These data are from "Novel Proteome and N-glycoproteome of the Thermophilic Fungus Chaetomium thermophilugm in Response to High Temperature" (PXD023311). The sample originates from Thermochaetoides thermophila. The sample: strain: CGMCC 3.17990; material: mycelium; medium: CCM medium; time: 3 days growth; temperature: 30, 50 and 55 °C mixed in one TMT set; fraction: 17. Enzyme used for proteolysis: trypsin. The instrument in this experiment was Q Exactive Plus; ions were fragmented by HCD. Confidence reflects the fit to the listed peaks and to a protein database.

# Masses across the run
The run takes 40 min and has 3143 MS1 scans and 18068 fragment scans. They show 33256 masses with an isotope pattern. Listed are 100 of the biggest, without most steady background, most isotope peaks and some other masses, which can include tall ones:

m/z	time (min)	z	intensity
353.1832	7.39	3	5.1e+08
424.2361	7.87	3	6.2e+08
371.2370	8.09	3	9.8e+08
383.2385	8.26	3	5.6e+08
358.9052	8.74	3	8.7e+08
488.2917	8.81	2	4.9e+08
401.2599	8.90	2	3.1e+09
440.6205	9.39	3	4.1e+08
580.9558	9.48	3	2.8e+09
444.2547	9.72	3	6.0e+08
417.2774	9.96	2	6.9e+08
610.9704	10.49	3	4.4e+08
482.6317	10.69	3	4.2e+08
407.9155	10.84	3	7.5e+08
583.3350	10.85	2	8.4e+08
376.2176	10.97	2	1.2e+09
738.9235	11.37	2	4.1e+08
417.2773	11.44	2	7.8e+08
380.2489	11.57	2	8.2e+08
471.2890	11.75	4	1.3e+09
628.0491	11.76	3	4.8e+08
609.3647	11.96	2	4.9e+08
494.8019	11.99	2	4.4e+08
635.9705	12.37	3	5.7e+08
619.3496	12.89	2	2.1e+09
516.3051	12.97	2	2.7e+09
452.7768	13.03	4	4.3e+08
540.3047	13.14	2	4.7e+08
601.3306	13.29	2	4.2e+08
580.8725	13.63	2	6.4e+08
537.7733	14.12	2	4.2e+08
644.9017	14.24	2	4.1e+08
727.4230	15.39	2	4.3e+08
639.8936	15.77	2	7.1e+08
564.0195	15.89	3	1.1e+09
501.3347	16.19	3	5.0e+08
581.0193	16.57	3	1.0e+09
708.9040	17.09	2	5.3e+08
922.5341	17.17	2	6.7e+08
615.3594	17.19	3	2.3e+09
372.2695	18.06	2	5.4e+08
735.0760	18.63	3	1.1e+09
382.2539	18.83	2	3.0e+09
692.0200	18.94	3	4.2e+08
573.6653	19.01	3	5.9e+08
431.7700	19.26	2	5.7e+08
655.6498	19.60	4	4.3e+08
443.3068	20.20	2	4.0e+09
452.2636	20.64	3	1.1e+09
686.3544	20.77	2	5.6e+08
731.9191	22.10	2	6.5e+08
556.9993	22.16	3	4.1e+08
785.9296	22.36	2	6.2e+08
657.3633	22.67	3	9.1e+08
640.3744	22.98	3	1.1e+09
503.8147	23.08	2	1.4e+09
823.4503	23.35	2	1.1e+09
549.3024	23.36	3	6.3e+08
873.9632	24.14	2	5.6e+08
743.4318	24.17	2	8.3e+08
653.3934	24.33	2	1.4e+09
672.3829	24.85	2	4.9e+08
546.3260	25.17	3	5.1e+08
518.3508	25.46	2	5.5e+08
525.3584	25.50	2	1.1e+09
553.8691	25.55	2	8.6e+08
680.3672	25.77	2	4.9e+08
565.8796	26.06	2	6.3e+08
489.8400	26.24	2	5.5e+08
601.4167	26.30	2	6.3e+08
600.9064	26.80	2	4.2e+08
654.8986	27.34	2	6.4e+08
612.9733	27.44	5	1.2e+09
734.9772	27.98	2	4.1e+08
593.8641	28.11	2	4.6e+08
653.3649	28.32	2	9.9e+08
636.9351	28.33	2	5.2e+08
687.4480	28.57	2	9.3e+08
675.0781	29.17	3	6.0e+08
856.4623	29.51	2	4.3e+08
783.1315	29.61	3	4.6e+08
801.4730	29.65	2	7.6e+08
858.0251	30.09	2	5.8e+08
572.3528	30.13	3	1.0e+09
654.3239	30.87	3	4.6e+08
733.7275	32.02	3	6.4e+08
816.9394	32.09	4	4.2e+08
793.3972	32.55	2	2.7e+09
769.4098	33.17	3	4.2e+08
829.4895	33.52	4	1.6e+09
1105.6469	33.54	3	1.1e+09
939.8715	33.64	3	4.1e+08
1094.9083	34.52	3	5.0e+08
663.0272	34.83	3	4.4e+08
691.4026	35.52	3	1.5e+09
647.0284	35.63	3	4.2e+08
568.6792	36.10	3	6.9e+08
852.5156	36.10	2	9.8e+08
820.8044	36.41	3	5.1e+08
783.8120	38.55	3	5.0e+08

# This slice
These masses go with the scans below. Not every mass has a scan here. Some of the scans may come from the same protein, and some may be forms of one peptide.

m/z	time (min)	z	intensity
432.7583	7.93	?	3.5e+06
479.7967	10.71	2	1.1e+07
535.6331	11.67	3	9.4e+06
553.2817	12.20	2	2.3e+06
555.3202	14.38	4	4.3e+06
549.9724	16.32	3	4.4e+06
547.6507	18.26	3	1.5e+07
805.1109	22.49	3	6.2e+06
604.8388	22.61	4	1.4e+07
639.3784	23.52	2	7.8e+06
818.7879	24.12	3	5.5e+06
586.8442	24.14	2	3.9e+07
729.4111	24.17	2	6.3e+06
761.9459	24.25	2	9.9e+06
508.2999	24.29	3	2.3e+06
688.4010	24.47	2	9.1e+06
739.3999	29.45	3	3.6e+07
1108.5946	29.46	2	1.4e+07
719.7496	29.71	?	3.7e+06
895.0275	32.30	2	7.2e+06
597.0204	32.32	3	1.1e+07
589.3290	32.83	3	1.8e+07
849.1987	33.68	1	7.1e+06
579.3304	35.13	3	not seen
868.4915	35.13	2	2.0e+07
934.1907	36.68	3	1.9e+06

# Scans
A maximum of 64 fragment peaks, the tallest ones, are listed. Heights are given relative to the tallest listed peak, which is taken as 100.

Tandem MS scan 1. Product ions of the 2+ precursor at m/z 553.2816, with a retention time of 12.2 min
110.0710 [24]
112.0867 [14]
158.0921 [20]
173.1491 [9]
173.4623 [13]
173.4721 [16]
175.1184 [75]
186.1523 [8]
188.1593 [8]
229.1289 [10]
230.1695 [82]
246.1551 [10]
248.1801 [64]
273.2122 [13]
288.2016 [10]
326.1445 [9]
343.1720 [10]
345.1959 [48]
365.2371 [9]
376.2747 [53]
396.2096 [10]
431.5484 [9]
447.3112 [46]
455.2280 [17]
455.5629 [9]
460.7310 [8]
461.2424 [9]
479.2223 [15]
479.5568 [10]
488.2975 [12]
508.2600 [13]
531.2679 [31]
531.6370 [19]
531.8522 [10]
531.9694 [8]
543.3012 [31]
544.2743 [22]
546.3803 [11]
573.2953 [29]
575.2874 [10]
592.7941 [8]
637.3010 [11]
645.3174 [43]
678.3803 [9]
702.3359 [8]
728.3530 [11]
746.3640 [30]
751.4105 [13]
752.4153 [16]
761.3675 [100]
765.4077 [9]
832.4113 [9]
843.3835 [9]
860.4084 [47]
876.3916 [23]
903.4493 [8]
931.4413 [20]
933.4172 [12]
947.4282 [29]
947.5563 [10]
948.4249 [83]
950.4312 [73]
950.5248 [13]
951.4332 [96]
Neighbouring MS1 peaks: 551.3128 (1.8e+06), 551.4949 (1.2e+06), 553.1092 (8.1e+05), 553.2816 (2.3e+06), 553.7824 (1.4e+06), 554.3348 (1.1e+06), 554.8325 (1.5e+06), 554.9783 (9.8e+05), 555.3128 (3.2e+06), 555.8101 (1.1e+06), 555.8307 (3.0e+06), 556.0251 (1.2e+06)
Candidate: (tmt)-DWNTNAR
Match confidence: confident
Source protein: U3 small nucleolar RNA-associated protein 13 C-terminal domain-containing protein (CTHT_0065530, G0SG95, Chaetomium thermophilum)
Ions assigned:
y1 175.1184
y2 246.1551
y4 461.2424
y5 575.2874
y6 761.3675
b1 345.1959
b3 645.3174
b4 746.3640
b5 860.4084
b6 931.4413
y1-17 158.0921
y2-17 229.1289
y3-17 343.1720
b4-18 728.3530
b5-17 843.3835
a5 832.4113
a6 903.4493
precursor-18(2+) 544.2743
R-17 immonium 112.0867
whole tag 230.1695

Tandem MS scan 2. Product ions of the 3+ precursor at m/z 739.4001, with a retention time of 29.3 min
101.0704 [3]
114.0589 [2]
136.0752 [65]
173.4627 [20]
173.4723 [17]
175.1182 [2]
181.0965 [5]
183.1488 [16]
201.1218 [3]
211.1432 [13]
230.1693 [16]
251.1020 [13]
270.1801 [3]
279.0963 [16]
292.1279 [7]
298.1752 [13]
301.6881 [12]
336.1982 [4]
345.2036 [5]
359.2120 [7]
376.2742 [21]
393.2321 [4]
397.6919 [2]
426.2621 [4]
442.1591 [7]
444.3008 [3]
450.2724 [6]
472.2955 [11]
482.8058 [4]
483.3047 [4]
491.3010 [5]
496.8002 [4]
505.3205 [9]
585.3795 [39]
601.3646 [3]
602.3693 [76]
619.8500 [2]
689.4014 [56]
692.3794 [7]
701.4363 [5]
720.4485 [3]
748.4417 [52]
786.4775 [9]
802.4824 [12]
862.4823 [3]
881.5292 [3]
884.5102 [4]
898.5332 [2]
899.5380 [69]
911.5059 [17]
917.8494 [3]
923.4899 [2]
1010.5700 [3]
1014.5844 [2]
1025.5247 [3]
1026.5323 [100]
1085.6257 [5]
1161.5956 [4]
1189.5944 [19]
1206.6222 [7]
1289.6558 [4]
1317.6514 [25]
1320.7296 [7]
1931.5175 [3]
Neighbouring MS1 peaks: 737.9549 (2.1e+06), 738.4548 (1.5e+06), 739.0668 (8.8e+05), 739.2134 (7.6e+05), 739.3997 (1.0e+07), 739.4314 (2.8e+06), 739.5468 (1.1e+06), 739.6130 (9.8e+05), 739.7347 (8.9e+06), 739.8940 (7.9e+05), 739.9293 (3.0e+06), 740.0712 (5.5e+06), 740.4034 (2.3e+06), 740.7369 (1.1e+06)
Candidate: (tmt)-ELLYYDYQPLSPEK(tmt)
Match confidence: confident
Source protein: Formate dehydrogenase (FDH, G0SGU4, Chaetomium thermophilum)
Ions assigned:
y1 376.2742
y2 505.3205
y3 602.3693
y3(2+) 301.6881
y4 689.4014
y4(2+) 345.2036
y5 802.4824
y6 899.5380
y6(2+) 450.2724
b1 359.2120
b2 472.2955
b3 585.3795
b4 748.4417
b5 911.5059
b6 1026.5323
b7 1189.5944
b8 1317.6514
y4-18(2+) 336.1982
y5-17(2+) 393.2321
y6-18 881.5292
y7-17 1010.5700
a2 444.3008
a4 720.4485
a7 1161.5956
a8 1289.6558
int PL-28 183.1488
int LS 201.1218
int PL 211.1432
int YD-28 251.1020
int YD 279.0963
int YQ 292.1279
int PLS 298.1752
int YYD 442.1591
Q immonium 101.0704
Y immonium 136.0752
whole tag 230.1693

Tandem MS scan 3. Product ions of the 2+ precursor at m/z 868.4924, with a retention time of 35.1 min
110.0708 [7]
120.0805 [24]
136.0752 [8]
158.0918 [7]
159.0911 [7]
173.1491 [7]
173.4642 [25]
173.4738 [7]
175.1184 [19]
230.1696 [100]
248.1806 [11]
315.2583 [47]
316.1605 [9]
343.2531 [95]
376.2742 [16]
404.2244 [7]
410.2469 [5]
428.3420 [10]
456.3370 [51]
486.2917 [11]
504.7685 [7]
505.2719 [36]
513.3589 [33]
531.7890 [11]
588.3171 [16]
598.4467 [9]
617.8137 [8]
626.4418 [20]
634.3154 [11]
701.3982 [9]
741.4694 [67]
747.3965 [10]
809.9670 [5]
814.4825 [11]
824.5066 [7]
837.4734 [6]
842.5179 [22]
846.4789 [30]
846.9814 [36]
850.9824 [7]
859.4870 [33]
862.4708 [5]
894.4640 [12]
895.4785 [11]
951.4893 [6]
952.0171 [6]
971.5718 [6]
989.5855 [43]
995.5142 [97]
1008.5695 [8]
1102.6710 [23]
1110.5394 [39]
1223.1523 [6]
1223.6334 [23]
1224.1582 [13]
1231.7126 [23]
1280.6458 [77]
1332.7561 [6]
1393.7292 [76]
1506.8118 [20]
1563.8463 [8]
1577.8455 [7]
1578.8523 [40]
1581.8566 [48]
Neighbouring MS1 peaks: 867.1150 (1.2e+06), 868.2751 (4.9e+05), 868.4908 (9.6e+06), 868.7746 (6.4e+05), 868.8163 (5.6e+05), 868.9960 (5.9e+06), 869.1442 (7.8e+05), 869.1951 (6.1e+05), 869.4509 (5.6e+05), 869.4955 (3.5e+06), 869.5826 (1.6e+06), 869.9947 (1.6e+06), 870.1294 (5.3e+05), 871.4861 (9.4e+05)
Candidate: (tmt)-LLGIDTFIETATGR
Match confidence: confident
Source protein: Palmitoyltransferase (CTHT_0022030, G0S400, Chaetomium thermophilum)
Ions assigned:
y1 175.1184
y4 404.2244
y5 505.2719
y6 634.3154
y7 747.3965
y8 894.4640
y9 995.5142
y10 1110.5394
y11 1223.6334
y12 1280.6458
y13 1393.7292
b1 343.2531
b2 456.3370
b3 513.3589
b4 626.4418
b5 741.4694
b6 842.5179
b7 989.5855
b8 1102.6710
b9 1231.7126
b10 1332.7561
y1-17 158.0918
y3-17 316.1605
b6-18 824.5066
b7-18 971.5718
a1 315.2583
a2 428.3420
a4 598.4467
precursor-18(2+) 859.4870
F immonium 120.0805
whole tag 230.1696

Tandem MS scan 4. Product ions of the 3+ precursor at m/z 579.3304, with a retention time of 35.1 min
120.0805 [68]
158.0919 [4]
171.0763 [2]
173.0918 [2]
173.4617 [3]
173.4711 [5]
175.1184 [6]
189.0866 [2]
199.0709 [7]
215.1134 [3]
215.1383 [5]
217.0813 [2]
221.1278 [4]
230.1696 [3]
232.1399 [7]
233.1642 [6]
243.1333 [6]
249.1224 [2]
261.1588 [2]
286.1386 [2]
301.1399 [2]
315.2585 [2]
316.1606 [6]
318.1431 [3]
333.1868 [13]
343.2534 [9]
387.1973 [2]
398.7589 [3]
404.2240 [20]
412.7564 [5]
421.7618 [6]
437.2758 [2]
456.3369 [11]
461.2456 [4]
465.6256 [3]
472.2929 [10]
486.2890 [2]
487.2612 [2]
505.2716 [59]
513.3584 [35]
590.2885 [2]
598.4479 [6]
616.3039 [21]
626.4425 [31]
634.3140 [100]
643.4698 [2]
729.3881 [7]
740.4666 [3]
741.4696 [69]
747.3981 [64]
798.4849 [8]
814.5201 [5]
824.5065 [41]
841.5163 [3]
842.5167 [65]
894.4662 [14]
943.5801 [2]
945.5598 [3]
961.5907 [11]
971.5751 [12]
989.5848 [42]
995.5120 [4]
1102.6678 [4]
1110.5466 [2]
The same neutral mass as scan 3, at another charge and at about the same time. Shared peaks include scan 3's y1, y4, y5, y6, y7, y8, y9 and y10.
Candidate: (tmt)-LLGIDTFIETATGR
Match confidence: confident
Source protein: Palmitoyltransferase (CTHT_0022030, G0S400, Chaetomium thermophilum)
Ions assigned:
y1 175.1184
y2 232.1399
y3 333.1868
y4 404.2240
y5 505.2716
y6 634.3140
y7 747.3981
y8 894.4662
y9 995.5120
y10 1110.5466
b1 343.2534
b2 456.3369
b3 513.3584
b4 626.4425
b5 741.4696
b6 842.5167
b7 989.5848
b8 1102.6678
y1-17 158.0919
y2-17 215.1134
y3-17 316.1606
y4-17 387.1973
y5-18 487.2612
y6-18 616.3039
y7-18 729.3881
b6-18 824.5065
b7-18 971.5751
a1 315.2585
a4 598.4479
a6 814.5201
a7 961.5907
int TA 173.0918
int DT-28 189.0866
int DT-18 199.0709
int IE-28 215.1383
int DT 217.0813
int TF-28 221.1278
int FI-28 233.1642
int IE 243.1333
int TF 249.1224
int FI 261.1588
int GID 286.1386
F immonium 120.0805
whole tag 230.1696

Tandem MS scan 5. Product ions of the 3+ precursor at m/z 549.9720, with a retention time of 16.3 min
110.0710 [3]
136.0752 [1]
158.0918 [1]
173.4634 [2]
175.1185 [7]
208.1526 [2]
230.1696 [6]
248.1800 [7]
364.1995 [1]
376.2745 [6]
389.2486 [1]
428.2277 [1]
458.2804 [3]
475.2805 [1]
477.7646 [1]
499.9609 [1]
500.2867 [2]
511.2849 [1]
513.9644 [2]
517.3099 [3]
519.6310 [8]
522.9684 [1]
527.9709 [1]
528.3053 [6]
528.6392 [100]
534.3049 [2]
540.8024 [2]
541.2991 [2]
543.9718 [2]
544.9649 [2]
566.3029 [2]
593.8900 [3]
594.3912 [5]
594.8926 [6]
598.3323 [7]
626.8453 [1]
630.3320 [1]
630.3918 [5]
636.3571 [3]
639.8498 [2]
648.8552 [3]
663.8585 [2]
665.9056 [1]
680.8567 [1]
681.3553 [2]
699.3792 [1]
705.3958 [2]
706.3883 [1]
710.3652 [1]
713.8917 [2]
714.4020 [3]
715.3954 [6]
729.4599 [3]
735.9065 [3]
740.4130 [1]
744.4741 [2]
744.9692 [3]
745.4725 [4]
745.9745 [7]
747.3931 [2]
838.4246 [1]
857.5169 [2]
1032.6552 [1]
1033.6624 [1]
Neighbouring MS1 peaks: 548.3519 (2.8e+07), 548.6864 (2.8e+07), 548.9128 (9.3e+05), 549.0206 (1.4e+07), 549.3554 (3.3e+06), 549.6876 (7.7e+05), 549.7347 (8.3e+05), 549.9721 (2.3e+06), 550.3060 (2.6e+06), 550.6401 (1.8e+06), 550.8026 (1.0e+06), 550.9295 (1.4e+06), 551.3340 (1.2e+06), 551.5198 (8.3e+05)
Candidate: (tmt)-M(ox)REEQVLQTLR
Match confidence: fairly confident
Source protein: Metallo-beta-lactamase domain-containing protein (CTHT_0048770, G0SB38, Chaetomium thermophilum)
Ions assigned:
y1 175.1185
y3 389.2486
y4 517.3099
y5 630.3918
y6 729.4599
y7 857.5169
y10(2+) 636.3571
b7(2+) 566.3029
b8(2+) 630.3320
b9(2+) 680.8567
y1-17 158.0918
y4-17 500.2867
precursor-64(3+) 528.6392
precursor-18(3+) 543.9718
whole tag 230.1696
b9(2+) M+1 681.3553

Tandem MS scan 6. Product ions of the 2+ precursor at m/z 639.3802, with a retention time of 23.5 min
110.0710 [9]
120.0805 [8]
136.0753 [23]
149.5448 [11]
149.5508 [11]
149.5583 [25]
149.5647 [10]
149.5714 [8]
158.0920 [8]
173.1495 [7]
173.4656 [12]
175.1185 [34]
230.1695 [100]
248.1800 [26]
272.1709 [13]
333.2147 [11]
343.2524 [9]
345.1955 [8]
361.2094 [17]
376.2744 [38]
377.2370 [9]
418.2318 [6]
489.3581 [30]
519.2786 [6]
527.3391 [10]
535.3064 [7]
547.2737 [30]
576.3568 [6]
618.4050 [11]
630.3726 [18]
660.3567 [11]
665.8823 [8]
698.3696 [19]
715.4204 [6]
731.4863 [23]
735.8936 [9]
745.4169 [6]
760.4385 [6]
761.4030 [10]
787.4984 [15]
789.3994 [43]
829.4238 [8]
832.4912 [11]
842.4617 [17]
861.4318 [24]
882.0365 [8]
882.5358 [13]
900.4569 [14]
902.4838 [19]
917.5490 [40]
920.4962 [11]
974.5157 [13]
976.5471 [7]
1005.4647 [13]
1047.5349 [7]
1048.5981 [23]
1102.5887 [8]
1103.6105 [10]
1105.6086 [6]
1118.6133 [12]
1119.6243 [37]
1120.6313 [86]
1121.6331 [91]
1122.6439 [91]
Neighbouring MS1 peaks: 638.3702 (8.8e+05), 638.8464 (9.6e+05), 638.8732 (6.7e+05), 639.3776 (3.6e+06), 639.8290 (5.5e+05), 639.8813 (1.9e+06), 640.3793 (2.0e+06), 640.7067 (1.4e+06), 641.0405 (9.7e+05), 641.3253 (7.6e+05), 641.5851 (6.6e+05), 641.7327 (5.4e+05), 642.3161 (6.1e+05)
Candidate: (tmt)-MGELELK(tmt)
Match confidence: confident
Source protein: Trehalase (CTHT_0056580, G0SCB0, Chaetomium thermophilum)
Ions assigned:
y1 376.2744
y2 489.3581
y3 618.4050
y4 731.4863
y6 917.5490
b1 361.2094
b2 418.2318
b3 547.2737
b4 660.3567
b5 789.3994
b6 902.4838
a1 333.2147
a3 519.2786
a5 761.4030
precursor-18(2+) 630.3726
whole tag 230.1695

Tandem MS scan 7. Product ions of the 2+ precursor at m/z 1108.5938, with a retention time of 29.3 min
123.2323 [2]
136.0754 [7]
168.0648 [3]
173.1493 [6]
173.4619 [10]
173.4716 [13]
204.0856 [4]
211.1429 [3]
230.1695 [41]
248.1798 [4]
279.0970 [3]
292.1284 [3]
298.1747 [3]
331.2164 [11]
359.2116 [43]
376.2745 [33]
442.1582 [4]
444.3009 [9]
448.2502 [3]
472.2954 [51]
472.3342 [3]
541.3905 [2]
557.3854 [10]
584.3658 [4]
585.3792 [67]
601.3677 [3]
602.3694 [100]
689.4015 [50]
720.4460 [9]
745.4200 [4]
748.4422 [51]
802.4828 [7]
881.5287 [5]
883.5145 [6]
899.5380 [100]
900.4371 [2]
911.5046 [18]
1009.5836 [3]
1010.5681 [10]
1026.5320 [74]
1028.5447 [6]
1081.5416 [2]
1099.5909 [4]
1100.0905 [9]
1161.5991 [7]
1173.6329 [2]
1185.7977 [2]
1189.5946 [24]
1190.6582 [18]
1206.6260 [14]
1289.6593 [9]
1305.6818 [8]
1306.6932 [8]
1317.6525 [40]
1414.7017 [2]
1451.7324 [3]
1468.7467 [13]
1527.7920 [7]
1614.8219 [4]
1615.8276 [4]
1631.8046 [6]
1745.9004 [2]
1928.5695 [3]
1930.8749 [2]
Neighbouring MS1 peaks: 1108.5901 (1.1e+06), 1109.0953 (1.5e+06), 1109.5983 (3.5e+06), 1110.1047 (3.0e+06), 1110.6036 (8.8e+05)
Same neutral mass as scan 2, at another charge and at about the same time. Recurring here: that scan's b6, b7, b8, y1, y3, y4, y5 and y6.
Candidate: (tmt)-ELLYYDYQPLSPEK(tmt)
Match confidence: confident
Source protein: Formate dehydrogenase (FDH, G0SGU4, Chaetomium thermophilum)
Ions assigned:
y1 376.2745
y3 602.3694
y4 689.4015
y5 802.4828
y6 899.5380
y8 1190.6582
y9 1305.6818
y10 1468.7467
y11 1631.8046
b1 359.2116
b2 472.2954
b3 585.3792
b4 748.4422
b5 911.5046
b6 1026.5320
b7 1189.5946
b8 1317.6525
b9 1414.7017
b10 1527.7920
b11 1614.8219
y6-18 881.5287
y7-18 1009.5836
y7-17 1010.5681
y8-17 1173.6329
y10-17 1451.7324
a1 331.2164
a2 444.3009
a3 557.3854
a4 720.4460
a5 883.5145
a7 1161.5991
a8 1289.6593
precursor-18(2+) 1099.5909
precursor-17(2+) 1100.0905
int PL 211.1429
int YD 279.0970
int YQ 292.1284
int PLS 298.1747
int YYD 442.1582
Y immonium 136.0754
whole tag 230.1695
y9 M+1 1306.6932
b11 M+1 1615.8276

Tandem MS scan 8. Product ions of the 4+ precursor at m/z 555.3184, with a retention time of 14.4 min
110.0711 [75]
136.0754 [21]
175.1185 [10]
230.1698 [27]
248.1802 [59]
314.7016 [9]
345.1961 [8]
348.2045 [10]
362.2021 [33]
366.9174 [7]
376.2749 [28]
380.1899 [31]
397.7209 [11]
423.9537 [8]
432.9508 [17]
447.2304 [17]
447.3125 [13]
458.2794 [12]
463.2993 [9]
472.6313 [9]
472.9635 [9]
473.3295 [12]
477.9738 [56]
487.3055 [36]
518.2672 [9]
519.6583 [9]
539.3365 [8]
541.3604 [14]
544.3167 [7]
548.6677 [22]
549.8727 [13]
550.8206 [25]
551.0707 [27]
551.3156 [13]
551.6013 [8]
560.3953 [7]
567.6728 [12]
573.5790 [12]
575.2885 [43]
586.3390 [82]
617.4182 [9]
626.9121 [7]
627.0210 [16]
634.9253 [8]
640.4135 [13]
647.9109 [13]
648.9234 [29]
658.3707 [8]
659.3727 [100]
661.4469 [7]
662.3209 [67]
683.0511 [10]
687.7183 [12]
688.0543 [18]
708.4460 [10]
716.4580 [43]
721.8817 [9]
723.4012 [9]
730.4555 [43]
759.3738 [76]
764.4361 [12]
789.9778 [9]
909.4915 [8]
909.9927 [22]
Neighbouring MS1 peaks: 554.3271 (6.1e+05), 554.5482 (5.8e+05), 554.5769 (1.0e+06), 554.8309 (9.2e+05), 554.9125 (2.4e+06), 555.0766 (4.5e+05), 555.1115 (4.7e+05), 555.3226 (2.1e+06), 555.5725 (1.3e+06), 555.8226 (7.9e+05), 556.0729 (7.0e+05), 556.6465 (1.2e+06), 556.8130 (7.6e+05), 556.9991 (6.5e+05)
Candidate: (tmt)-RLEIK(tmt)PTYPSGASQGR
Match confidence: fairly confident
Source protein: Adenylate cyclase (CTHT_0056850, G0SCD7, Chaetomium thermophilum)
Ions assigned:
y1 175.1185
y4 447.2304
y5 518.2672
y6 575.2885
y7 662.3209
y8 759.3738
y8(2+) 380.1899
b3(2+) 314.7016
b5(2+) 549.8727
b5(3+) 366.9174
b7(2+) 648.9234
b7(3+) 432.9508
b8(2+) 730.4555
b8(3+) 487.3055
b9(3+) 519.6583
b10(3+) 548.6677
b11(3+) 567.6728
b5-17(2+) 541.3604
b7-17(2+) 640.4135
precursor-18(4+) 550.8206
precursor-17(4+) 551.0707
Y immonium 136.0754
whole tag 230.1698

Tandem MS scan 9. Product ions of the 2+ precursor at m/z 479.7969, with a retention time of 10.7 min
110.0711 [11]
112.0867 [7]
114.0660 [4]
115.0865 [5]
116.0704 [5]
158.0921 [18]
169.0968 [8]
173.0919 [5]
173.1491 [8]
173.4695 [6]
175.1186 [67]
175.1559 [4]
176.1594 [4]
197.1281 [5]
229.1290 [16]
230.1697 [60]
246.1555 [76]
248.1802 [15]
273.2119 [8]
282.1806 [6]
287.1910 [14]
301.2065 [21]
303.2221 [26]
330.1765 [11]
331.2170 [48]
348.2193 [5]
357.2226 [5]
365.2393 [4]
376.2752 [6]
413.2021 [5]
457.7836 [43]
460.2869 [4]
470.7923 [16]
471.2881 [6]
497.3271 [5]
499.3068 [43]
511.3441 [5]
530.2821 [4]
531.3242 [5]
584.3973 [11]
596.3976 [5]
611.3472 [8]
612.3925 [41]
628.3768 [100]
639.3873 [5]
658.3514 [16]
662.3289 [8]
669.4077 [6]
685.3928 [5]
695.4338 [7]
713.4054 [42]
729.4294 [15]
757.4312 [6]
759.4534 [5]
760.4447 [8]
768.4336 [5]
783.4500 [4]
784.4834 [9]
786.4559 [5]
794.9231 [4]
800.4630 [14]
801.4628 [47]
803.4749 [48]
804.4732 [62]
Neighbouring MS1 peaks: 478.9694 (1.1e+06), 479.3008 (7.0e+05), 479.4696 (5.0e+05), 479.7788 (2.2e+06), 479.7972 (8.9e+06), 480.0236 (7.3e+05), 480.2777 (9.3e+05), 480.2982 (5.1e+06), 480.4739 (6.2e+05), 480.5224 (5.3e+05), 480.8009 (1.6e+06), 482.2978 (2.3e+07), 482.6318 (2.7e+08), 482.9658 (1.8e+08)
Candidate: (tmt)-TPAITAR
Match confidence: confident
Source protein: Palmitoyltransferase (CTHT_0022030, G0S400, Chaetomium thermophilum)
Ions assigned:
y1 175.1186
y2 246.1555
y4 460.2869
y5 531.3242
y6 628.3768
b1 331.2170
b3 499.3068
b4 612.3925
y1-17 158.0921
y2-17 229.1290
y3-17 330.1765
y6-17 611.3472
b5-18 695.4338
a1 303.2221
a4 584.3973
precursor-18(2+) 470.7923
precursor-17(2+) 471.2881
int PA 169.0968
int TA 173.0919
int PAI 282.1806
R-17 immonium 112.0867
whole tag 230.1697

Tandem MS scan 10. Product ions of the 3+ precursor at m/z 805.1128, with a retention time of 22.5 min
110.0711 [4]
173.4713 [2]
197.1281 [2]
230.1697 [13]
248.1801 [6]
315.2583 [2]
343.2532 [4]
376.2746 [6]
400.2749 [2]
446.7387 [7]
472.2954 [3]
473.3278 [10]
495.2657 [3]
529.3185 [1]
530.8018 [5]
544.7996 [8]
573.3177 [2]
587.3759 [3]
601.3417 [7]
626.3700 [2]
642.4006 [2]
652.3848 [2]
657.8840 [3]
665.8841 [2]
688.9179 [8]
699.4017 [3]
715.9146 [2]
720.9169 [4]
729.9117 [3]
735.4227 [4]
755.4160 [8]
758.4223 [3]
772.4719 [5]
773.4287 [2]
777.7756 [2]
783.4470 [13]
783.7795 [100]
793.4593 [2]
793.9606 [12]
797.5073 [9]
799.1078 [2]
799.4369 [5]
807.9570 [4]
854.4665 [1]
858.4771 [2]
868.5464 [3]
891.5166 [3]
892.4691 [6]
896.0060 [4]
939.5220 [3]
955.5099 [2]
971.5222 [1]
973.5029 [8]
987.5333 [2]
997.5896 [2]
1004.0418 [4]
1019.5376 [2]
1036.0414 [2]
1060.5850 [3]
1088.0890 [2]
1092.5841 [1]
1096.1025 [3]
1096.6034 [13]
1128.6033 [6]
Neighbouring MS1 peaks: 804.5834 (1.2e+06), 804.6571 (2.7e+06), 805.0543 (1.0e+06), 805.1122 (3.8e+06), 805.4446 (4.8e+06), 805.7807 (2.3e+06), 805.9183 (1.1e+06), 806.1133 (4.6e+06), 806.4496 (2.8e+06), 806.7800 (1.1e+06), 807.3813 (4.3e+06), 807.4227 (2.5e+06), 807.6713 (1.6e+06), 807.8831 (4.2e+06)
Candidate: (tmt)-IEGLSEDK(tmt)QGVM(ox)FEK(tmt)
Match confidence: confident
Source protein: Trehalase (CTHT_0056580, G0SCB0, Chaetomium thermophilum)
Ions assigned:
y1 376.2746
y3 652.3848
y6 955.5099
y8(2+) 720.9169
y13(2+) 971.5222
y14(2+) 1036.0414
b1 343.2532
b2 472.2954
b3 529.3185
b4 642.4006
b6 858.4771
b7 973.5029
b8(2+) 665.8841
b9(2+) 729.9117
b10(2+) 758.4223
b11(2+) 807.9570
b14(2+) 1019.5376
y4-64 735.4227
y6-64 891.5166
y8-64(2+) 688.9179
y13-64(2+) 939.5220
y14-64(2+) 1004.0418
a1 315.2583
precursor-64(3+) 783.7795
precursor-18(3+) 799.1078
whole tag 230.1697
precursor-18(3+) M+1 799.4369

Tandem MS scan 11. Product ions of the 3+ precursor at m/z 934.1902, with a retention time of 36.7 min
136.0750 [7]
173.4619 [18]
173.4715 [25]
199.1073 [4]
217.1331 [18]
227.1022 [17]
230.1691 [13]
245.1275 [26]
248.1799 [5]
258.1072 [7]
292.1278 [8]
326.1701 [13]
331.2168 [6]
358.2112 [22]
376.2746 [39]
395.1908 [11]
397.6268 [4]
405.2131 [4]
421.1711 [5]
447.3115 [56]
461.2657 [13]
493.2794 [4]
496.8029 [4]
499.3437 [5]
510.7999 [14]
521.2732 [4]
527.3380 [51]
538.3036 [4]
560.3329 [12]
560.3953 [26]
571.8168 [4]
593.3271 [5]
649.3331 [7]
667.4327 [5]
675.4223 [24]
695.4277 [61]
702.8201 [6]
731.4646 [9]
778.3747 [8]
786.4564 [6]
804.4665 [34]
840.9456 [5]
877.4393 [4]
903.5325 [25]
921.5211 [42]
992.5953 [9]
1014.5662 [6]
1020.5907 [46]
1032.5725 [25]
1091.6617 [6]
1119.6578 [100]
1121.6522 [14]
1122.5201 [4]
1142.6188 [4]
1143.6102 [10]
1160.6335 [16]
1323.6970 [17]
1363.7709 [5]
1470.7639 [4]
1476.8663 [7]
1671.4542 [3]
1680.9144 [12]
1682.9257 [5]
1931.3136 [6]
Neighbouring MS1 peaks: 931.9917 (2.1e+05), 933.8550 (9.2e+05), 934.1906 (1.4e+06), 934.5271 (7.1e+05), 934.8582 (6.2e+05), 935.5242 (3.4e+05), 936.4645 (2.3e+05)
Candidate: (tmt)-TPVPAPEVVPFLYQEVEDIAK(tmt) picked at isotope +1
Match confidence: confident
Source protein: Adenylate cyclase (CTHT_0056850, G0SCD7, Chaetomium thermophilum)
Ions assigned:
y1 376.2746
y2 447.3115
y3 560.3953
y4 675.4223
y5 804.4665
y6 903.5325
y7 1032.5725
y8 1160.6335
y9 1323.6970
y12 1680.9144
y12(2+) 840.9456
b1 331.2168
b3 527.3380
b5 695.4277
b7 921.5211
b8 1020.5907
b9 1119.6578
b11 1363.7709
b12 1476.8663
y5-18 786.4564
y7-18 1014.5662
y8-18 1142.6188
y8-17 1143.6102
y8-18(2+) 571.8168
a3 499.3437
a5 667.4327
a8 992.5953
a9 1091.6617
int PE-28 199.1073
int PF-28 217.1331
int PE 227.1022
int PF 245.1275
int QE 258.1072
int YQ 292.1278
int PEV 326.1701
int PFL 358.2112
int PAPE 395.1908
int LYQ 405.2131
int YQE 421.1711
int PFLY 521.2732
int PAPEVV 593.3271
int PFLYQ 649.3331
int PFLYQE 778.3747
Y immonium 136.0750
whole tag 230.1691

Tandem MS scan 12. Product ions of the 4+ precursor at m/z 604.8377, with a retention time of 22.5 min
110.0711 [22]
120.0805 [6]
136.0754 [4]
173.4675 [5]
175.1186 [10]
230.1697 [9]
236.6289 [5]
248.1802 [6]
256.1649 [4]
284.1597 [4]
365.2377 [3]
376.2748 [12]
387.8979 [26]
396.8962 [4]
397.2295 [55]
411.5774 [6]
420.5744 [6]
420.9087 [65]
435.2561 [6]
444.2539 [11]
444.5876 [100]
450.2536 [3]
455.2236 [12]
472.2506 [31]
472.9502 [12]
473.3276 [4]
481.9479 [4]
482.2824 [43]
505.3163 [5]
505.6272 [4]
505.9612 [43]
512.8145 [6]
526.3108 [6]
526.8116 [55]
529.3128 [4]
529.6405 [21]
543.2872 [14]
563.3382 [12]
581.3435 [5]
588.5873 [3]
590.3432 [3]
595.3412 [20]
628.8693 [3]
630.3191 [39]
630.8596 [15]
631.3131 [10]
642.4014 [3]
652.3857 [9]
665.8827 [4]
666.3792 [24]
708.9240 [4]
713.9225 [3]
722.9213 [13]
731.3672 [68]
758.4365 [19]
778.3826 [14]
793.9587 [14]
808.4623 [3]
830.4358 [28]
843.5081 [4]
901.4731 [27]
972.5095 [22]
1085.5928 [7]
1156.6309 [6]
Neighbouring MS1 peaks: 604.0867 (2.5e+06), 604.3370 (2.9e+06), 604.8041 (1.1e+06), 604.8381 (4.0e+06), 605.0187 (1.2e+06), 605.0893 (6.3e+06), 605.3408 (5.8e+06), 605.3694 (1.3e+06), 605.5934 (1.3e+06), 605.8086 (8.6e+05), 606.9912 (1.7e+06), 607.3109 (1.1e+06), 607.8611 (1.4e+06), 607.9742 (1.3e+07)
Candidate: (tmt)-IEGLSEDK(tmt)QGVM(ox)FEK(tmt) picked at isotope +3
Match confidence: leaning
Source protein: Trehalase (CTHT_0056580, G0SCB0, Chaetomium thermophilum), if the peptide is right
Ions assigned:
y1 376.2748
y2 505.3163
y3 652.3857
b3 529.3128
b4 642.4014
b8(2+) 665.8827
F immonium 120.0805
whole tag 230.1697
b8(2+) M+1 666.3792

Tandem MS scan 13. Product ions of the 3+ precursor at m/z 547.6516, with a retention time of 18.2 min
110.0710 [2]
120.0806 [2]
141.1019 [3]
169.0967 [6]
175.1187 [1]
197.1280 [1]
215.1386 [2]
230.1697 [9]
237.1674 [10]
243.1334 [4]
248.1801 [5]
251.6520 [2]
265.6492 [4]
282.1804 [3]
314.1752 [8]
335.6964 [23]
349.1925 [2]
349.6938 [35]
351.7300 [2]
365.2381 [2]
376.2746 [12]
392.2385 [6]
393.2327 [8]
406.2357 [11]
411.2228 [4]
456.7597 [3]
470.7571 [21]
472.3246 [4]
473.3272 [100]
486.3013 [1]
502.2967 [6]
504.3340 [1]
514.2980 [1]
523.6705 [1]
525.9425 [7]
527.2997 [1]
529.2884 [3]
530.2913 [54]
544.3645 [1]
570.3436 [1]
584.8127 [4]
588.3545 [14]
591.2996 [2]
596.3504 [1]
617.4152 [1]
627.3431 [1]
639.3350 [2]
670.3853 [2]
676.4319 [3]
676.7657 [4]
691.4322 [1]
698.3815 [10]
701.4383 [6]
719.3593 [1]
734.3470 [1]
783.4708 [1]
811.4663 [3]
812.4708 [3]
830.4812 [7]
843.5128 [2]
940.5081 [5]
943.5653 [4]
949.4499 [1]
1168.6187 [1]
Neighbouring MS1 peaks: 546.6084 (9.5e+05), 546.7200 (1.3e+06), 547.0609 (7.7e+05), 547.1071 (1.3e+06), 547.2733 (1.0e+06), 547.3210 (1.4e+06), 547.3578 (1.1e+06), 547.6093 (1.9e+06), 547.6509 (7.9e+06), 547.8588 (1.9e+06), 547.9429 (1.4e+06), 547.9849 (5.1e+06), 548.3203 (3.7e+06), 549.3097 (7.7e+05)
Candidate: (tmt)-YHPAIEIDPK(tmt)
Match confidence: confident
Source protein: ER membrane protein complex subunit 1 (CTHT_0014680, G0S1S9, Chaetomium thermophilum)
Ions assigned:
y1 376.2746
y2 473.3272
y2(2+) 237.1674
y3 588.3545
y4 701.4383
y5 830.4812
y6 943.5653
b1 393.2327
b2 530.2913
b2(2+) 265.6492
b3 627.3431
b3(2+) 314.1752
b4 698.3815
b4(2+) 349.6938
b5 811.4663
b5(2+) 406.2357
b6 940.5081
b6(2+) 470.7571
b7(2+) 527.2997
b8 1168.6187
b8(2+) 584.8127
y3-18 570.3436
y5-18 812.4708
a1 365.2381
a2 502.2967
a4 670.3853
a5 783.4708
int PA-28 141.1019
int PA 169.0967
int IE-28 215.1386
int IE 243.1334
int PAI 282.1804
int PAIE 411.2228
int PAIEID 639.3350
H immonium 110.0710
whole tag 230.1697

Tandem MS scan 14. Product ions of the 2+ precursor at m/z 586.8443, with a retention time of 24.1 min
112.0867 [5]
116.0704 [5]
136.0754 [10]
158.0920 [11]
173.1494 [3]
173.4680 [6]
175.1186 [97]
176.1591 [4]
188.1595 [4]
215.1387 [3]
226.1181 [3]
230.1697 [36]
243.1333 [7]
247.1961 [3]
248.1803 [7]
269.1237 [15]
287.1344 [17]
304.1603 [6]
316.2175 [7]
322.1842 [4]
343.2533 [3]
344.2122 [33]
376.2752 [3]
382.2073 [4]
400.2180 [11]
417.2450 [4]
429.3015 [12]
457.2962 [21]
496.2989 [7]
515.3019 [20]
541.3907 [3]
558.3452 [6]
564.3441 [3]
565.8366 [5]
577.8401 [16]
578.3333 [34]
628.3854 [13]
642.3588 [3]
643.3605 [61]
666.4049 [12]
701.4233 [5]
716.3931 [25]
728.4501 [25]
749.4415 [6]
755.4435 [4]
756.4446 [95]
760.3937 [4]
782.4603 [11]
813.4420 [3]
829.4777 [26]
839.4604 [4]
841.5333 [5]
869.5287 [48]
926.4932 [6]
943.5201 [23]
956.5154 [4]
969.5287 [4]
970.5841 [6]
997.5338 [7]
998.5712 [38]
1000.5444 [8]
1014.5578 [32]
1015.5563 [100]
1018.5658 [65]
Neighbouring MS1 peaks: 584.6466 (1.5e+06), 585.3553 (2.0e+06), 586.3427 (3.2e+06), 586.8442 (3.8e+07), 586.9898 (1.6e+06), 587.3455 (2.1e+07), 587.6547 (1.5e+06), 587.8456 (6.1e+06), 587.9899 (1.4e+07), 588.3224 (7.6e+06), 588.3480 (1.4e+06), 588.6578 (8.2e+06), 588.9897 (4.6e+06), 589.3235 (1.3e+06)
Candidate: (tmt)-NIEGLLER
Match confidence: confident
Source protein: Synaptobrevin homolog YKT6 (CTHT_0032860, G0S5G3, Chaetomium thermophilum)
Ions assigned:
y1 175.1186
y2 304.1603
y3 417.2450
y6 716.3931
y7 829.4777
b1 344.2122
b2 457.2962
b4 643.3605
b5 756.4446
b6 869.5287
b7 998.5712
y1-17 158.0920
y2-17 287.1344
y3-17 400.2180
a1 316.2175
a2 429.3015
a3 558.3452
a5 728.4501
a6 841.5333
precursor-18(2+) 577.8401
precursor-17(2+) 578.3333
int IE-28 215.1387
int IE 243.1333
R-17 immonium 112.0867
whole tag 230.1697

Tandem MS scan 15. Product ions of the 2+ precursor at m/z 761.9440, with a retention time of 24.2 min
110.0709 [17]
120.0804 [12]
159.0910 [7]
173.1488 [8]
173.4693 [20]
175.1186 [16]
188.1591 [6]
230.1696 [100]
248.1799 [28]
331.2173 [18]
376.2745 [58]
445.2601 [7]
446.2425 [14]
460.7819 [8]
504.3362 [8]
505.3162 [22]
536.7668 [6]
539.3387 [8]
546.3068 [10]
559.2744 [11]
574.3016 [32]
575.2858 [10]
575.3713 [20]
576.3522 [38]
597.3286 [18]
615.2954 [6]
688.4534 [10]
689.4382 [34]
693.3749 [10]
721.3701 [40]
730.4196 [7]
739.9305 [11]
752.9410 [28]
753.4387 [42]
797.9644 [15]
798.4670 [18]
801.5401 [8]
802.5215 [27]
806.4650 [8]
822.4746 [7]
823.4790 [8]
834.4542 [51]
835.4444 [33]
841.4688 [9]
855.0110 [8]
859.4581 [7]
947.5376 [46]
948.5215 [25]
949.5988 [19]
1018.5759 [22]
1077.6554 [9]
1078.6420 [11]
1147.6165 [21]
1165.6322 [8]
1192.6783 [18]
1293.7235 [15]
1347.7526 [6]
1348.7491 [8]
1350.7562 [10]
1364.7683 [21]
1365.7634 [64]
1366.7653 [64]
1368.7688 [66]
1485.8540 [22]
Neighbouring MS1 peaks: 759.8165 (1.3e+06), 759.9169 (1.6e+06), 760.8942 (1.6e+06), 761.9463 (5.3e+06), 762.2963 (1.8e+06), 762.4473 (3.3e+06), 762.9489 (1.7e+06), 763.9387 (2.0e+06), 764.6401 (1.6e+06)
Candidate: (tmt)-TNEFLIAQ(deam)K(tmt)
Match confidence: confident
Source protein: Cytochrome c oxidase polypeptide V (CTHT_0001220, G0RZ05, Chaetomium thermophilum)
Ions assigned:
y1 376.2745
y2 505.3162
y3 576.3522
y4 689.4382
y5 802.5215
y6 949.5988
y7 1078.6420
y8 1192.6783
b1 331.2173
b2 445.2601
b3 574.3016
b4 721.3701
b5 834.4542
b6 947.5376
b7 1018.5759
b8 1147.6165
a3 546.3068
a4 693.3749
a5 806.4650
precursor-18(2+) 752.9410
precursor-17(2+) 753.4387
F immonium 120.0804
whole tag 230.1696

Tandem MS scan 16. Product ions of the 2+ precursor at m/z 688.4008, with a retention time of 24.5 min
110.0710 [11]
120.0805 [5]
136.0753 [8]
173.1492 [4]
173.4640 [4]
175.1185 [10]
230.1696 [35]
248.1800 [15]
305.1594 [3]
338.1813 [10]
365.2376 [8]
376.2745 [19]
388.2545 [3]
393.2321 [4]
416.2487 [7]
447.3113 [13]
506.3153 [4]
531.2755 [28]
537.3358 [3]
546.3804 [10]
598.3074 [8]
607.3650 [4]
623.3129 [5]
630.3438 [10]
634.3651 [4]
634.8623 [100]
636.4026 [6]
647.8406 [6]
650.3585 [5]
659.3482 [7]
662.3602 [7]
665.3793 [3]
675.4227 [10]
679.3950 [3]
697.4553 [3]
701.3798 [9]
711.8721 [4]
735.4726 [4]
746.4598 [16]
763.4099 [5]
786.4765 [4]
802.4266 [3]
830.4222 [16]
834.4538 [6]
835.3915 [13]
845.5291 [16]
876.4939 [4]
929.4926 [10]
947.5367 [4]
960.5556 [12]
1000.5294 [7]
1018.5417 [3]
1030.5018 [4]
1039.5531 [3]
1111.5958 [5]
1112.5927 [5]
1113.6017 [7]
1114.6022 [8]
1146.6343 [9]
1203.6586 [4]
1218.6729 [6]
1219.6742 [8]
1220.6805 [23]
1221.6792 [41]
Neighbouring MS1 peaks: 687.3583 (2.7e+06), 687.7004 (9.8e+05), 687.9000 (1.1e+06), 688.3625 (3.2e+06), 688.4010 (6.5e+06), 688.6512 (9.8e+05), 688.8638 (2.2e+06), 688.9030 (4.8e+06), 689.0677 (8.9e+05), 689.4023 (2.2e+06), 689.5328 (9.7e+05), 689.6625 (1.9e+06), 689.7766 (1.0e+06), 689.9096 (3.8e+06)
Candidate: (tmt)-WDVAEVAK(tmt)
Match confidence: confident
Source protein: Formate dehydrogenase (FDH, G0SGU4, Chaetomium thermophilum)
Ions assigned:
y1 376.2745
y2 447.3113
y3 546.3804
y4 675.4227
y5 746.4598
y6 845.5291
y7 960.5556
b1 416.2487
b2 531.2755
b3 630.3438
b4 701.3798
b5 830.4222
b6 929.4926
b7 1000.5294
a1 388.2545
a5 802.4266
precursor-18(2+) 679.3950
whole tag 230.1696

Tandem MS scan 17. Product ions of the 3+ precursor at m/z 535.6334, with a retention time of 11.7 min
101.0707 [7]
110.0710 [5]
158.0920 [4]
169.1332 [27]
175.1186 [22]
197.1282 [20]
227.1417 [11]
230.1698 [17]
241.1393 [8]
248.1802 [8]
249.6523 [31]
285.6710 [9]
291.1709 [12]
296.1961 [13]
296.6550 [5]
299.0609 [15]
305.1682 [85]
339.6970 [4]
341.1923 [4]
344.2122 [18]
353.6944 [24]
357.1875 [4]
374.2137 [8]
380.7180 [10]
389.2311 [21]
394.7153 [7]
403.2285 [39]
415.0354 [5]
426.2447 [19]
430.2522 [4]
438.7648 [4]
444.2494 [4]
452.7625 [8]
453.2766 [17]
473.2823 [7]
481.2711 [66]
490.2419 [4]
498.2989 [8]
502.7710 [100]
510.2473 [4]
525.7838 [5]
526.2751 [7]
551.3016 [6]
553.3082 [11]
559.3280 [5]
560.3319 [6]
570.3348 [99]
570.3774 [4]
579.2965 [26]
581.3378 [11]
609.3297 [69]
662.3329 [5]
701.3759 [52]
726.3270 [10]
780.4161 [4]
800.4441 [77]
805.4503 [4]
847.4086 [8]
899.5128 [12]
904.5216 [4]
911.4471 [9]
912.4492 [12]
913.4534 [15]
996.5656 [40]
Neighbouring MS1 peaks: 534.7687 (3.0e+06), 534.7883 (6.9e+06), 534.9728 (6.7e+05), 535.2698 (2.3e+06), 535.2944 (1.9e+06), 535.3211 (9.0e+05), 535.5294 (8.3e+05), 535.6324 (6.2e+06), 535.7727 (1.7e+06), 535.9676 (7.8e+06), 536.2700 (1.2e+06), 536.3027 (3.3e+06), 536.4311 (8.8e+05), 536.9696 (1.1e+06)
Candidate: (tmt)-NHQPVVMPVAQR
Match confidence: confident
Source protein: Uncharacterized protein (CTHT_0071940, G0SFS4, Chaetomium thermophilum)
Ions assigned:
y1 175.1186
y3 374.2137
y4 473.2823
y5 570.3348
y5(2+) 285.6710
y6 701.3759
y7 800.4441
y8 899.5128
y9 996.5656
b1 344.2122
b2 481.2711
b2(2+) 241.1393
b3 609.3297
b3(2+) 305.1682
b4(2+) 353.6944
b5 805.4503
b5(2+) 403.2285
b6 904.5216
b6(2+) 452.7625
y1-17 158.0920
y3-17 357.1875
y5-17 553.3082
b3-17(2+) 296.6550
b5-17(2+) 394.7153
b6-17(2+) 444.2494
a2 453.2766
a3 581.3378
int PV-28 169.1332
int PV 197.1282
int PVV 296.1961
Q immonium 101.0707
H immonium 110.0710
whole tag 230.1698

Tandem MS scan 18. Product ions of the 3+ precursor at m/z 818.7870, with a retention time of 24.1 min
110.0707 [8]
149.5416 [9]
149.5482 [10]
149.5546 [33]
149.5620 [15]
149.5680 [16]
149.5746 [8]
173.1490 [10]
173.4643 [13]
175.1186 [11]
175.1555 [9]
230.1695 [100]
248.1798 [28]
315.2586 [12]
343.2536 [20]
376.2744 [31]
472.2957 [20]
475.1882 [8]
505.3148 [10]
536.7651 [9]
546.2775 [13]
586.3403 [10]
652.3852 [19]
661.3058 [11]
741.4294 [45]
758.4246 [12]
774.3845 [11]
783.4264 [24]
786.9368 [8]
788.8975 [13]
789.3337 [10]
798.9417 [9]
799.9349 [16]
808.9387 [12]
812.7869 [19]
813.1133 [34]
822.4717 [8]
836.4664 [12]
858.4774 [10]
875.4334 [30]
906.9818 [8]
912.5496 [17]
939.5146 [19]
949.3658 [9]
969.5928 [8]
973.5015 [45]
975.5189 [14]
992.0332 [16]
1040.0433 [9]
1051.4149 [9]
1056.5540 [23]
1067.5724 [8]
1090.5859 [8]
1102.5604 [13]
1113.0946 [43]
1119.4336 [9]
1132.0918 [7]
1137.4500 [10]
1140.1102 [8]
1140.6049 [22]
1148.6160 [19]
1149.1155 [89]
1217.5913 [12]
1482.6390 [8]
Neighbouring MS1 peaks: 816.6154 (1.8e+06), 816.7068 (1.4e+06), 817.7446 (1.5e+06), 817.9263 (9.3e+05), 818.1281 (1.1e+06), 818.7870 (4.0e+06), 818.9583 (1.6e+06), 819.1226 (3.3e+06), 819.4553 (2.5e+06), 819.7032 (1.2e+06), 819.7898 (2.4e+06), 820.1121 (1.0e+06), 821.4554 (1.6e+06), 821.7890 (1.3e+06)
Candidate: (tmt)-IEGLSED(cam)K(tmt)QGVMFEK(tmt)
Match confidence: doubtful
Source protein: Trehalase (CTHT_0056580, G0SCB0, Chaetomium thermophilum), if the peptide is right
Ions assigned:
y1 376.2744
y2 505.3148
y3 652.3852
y4 783.4264
y6 939.5146
y7 1067.5724
y9(2+) 798.9417
y11(2+) 906.9818
y13(2+) 992.0332
y14(2+) 1056.5540
b1 343.2536
b2 472.2957
b6 858.4774
b9(2+) 758.4246
b10(2+) 786.9368
b11(2+) 836.4664
b13(2+) 975.5189
b14(2+) 1040.0433
a1 315.2586
precursor-18(3+) 812.7869
precursor-17(3+) 813.1133
whole tag 230.1695

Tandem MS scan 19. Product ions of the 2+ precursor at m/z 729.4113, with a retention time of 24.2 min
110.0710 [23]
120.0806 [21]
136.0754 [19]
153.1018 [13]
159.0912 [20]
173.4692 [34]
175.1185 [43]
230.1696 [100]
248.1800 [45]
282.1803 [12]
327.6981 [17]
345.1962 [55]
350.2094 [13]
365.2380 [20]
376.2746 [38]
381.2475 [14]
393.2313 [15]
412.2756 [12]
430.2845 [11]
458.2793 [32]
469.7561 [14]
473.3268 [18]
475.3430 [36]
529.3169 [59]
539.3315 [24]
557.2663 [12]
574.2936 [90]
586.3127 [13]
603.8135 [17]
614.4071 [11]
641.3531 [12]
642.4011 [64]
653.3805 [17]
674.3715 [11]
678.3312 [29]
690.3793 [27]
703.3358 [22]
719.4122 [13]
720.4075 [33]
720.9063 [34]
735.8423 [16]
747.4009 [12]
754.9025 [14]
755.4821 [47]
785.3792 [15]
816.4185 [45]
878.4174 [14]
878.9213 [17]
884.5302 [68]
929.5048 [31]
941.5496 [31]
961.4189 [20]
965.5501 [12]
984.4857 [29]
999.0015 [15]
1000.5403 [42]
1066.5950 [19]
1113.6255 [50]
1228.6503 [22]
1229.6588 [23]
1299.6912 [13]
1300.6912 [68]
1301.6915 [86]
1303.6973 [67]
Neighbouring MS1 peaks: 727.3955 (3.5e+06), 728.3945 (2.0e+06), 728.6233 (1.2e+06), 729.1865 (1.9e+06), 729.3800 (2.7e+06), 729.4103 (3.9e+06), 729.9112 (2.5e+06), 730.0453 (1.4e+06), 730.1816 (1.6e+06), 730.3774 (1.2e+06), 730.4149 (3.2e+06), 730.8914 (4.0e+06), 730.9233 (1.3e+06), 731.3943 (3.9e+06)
Candidate: (tmt)-DLAILEGPSASR
Match confidence: confident
Source protein: Adenylate cyclase (CTHT_0056850, G0SCD7, Chaetomium thermophilum)
Ions assigned:
y1 175.1185
y6 574.2936
y7 703.3358
y8 816.4185
y9 929.5048
y10 1000.5403
y11 1113.6255
b1 345.1962
b2 458.2793
b3 529.3169
b4 642.4011
b5 755.4821
b6 884.5302
b7 941.5496
y6-17 557.2663
a2 430.2845
a4 614.4071
precursor-18(2+) 720.4075
whole tag 230.1696
precursor-18(2+) M+1 720.9063

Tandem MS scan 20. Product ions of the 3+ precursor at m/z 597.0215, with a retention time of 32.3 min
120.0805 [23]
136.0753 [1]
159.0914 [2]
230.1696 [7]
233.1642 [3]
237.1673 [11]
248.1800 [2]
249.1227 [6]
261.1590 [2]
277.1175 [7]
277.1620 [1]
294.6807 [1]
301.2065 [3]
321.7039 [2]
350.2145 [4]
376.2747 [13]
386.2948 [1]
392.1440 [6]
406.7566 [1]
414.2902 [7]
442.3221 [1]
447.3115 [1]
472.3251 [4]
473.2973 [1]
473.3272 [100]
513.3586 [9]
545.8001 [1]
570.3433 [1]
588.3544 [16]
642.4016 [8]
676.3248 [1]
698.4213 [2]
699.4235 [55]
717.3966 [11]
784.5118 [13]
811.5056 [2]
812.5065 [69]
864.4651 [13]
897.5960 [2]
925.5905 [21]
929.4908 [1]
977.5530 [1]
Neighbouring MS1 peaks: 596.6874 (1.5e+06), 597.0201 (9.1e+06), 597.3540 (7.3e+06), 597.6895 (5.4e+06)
Candidate: (tmt)-AIVEGLIFEDPK(tmt)
Match confidence: confident
Source protein: Inositol or phosphatidylinositol phosphatase-like protein (CTHT_0007930, G0RZX1, Chaetomium thermophilum)
Ions assigned:
y1 376.2747
y2 473.3272
y2(2+) 237.1673
y3 588.3544
y3(2+) 294.6807
y4 717.3966
y5 864.4651
y6 977.5530
b1 301.2065
b2 414.2902
b3 513.3586
b4 642.4016
b5 699.4235
b6 812.5065
b7 925.5905
y3-18 570.3433
a2 386.2948
a6 784.5118
a7 897.5960
int IF-28 233.1642
int FE-28 249.1227
int IF 261.1590
int FE 277.1175
int FED 392.1440
F immonium 120.0805
whole tag 230.1696

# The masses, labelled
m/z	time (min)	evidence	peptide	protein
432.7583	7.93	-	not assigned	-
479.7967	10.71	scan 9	(tmt)-TPAITAR	Palmitoyltransferase (G0S400)
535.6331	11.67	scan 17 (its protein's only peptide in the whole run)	(tmt)-NHQPVVMPVAQR	Uncharacterized protein (G0SFS4) (rests on one peptide)
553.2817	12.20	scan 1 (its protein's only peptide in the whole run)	(tmt)-DWNTNAR	U3 small nucleolar RNA-associated protein 13 C-terminal domain-containing protein (G0SG95) (rests on one peptide)
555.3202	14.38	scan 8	(tmt)-RLEIK(tmt)PTYPSGASQGR	Adenylate cyclase (G0SCD7)
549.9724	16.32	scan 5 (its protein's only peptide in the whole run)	(tmt)-M(ox)REEQVLQTLR	Metallo-beta-lactamase domain-containing protein (G0SB38) (rests on one peptide)
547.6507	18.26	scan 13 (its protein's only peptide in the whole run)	(tmt)-YHPAIEIDPK(tmt)	ER membrane protein complex subunit 1 (G0S1S9) (rests on one peptide)
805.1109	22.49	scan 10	(tmt)-IEGLSEDK(tmt)QGVM(ox)FEK(tmt)	Trehalase (G0SCB0)
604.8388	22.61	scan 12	(tmt)-IEGLSEDK(tmt)QGVM(ox)FEK(tmt) picked at isotope +3 (uncertain)	Trehalase (G0SCB0), if the peptide is right
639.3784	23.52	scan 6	(tmt)-MGELELK(tmt)	Trehalase (G0SCB0)
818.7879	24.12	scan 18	(tmt)-IEGLSED(cam)K(tmt)QGVMFEK(tmt) (only a guess)	Trehalase (G0SCB0), if the peptide is right
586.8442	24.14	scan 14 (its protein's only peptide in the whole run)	(tmt)-NIEGLLER	Synaptobrevin homolog YKT6 (G0S5G3) (rests on one peptide)
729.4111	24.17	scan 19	(tmt)-DLAILEGPSASR	Adenylate cyclase (G0SCD7)
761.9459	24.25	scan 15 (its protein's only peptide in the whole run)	(tmt)-TNEFLIAQ(deam)K(tmt)	Cytochrome c oxidase polypeptide V (G0RZ05) (rests on one peptide)
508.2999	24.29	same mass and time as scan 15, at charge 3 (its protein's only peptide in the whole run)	(tmt)-TNEFLIAQ(deam)K(tmt)	Cytochrome c oxidase polypeptide V (G0RZ05) (rests on one peptide)
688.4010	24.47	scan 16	(tmt)-WDVAEVAK(tmt)	FDH
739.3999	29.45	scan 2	(tmt)-ELLYYDYQPLSPEK(tmt)	FDH
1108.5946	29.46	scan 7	(tmt)-ELLYYDYQPLSPEK(tmt)	FDH
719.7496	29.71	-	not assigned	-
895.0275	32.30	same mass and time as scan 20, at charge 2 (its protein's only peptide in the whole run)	(tmt)-AIVEGLIFEDPK(tmt)	Inositol or phosphatidylinositol phosphatase-like protein (G0RZX1) (rests on one peptide)
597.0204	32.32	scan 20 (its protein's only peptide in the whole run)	(tmt)-AIVEGLIFEDPK(tmt)	Inositol or phosphatidylinositol phosphatase-like protein (G0RZX1) (rests on one peptide)
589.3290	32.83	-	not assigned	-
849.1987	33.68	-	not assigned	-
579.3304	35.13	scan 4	(tmt)-LLGIDTFIETATGR	Palmitoyltransferase (G0S400)
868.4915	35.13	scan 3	(tmt)-LLGIDTFIETATGR	Palmitoyltransferase (G0S400)
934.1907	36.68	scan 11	(tmt)-TPVPAPEVVPFLYQEVEDIAK(tmt) picked at isotope +1	Adenylate cyclase (G0SCD7)

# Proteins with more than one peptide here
- Scans 2, 7 and 16: 2 peptides of Formate dehydrogenase (FDH, G0SGU4, Chaetomium thermophilum). These scans cover residues 151-158 and 191-204 of its 370 residues.
- Scans 3, 4 and 9: 2 peptides of Palmitoyltransferase (CTHT_0022030, G0S400, Chaetomium thermophilum). These scans cover residues 247-253 and 644-657 of its 742 residues.
- Scans 6 and 10: 2 peptides of Trehalase (CTHT_0056580, G0SCB0, Chaetomium thermophilum). These scans cover residues 583-597 and 637-643 of its 709 residues. Scans 12 and 18 may belong here too.
- Scans 8, 11 and 19: 3 peptides of Adenylate cyclase (CTHT_0056850, G0SCD7, Chaetomium thermophilum). These scans cover residues 135-146, 335-355 and 1397-1412 of its 2211 residues.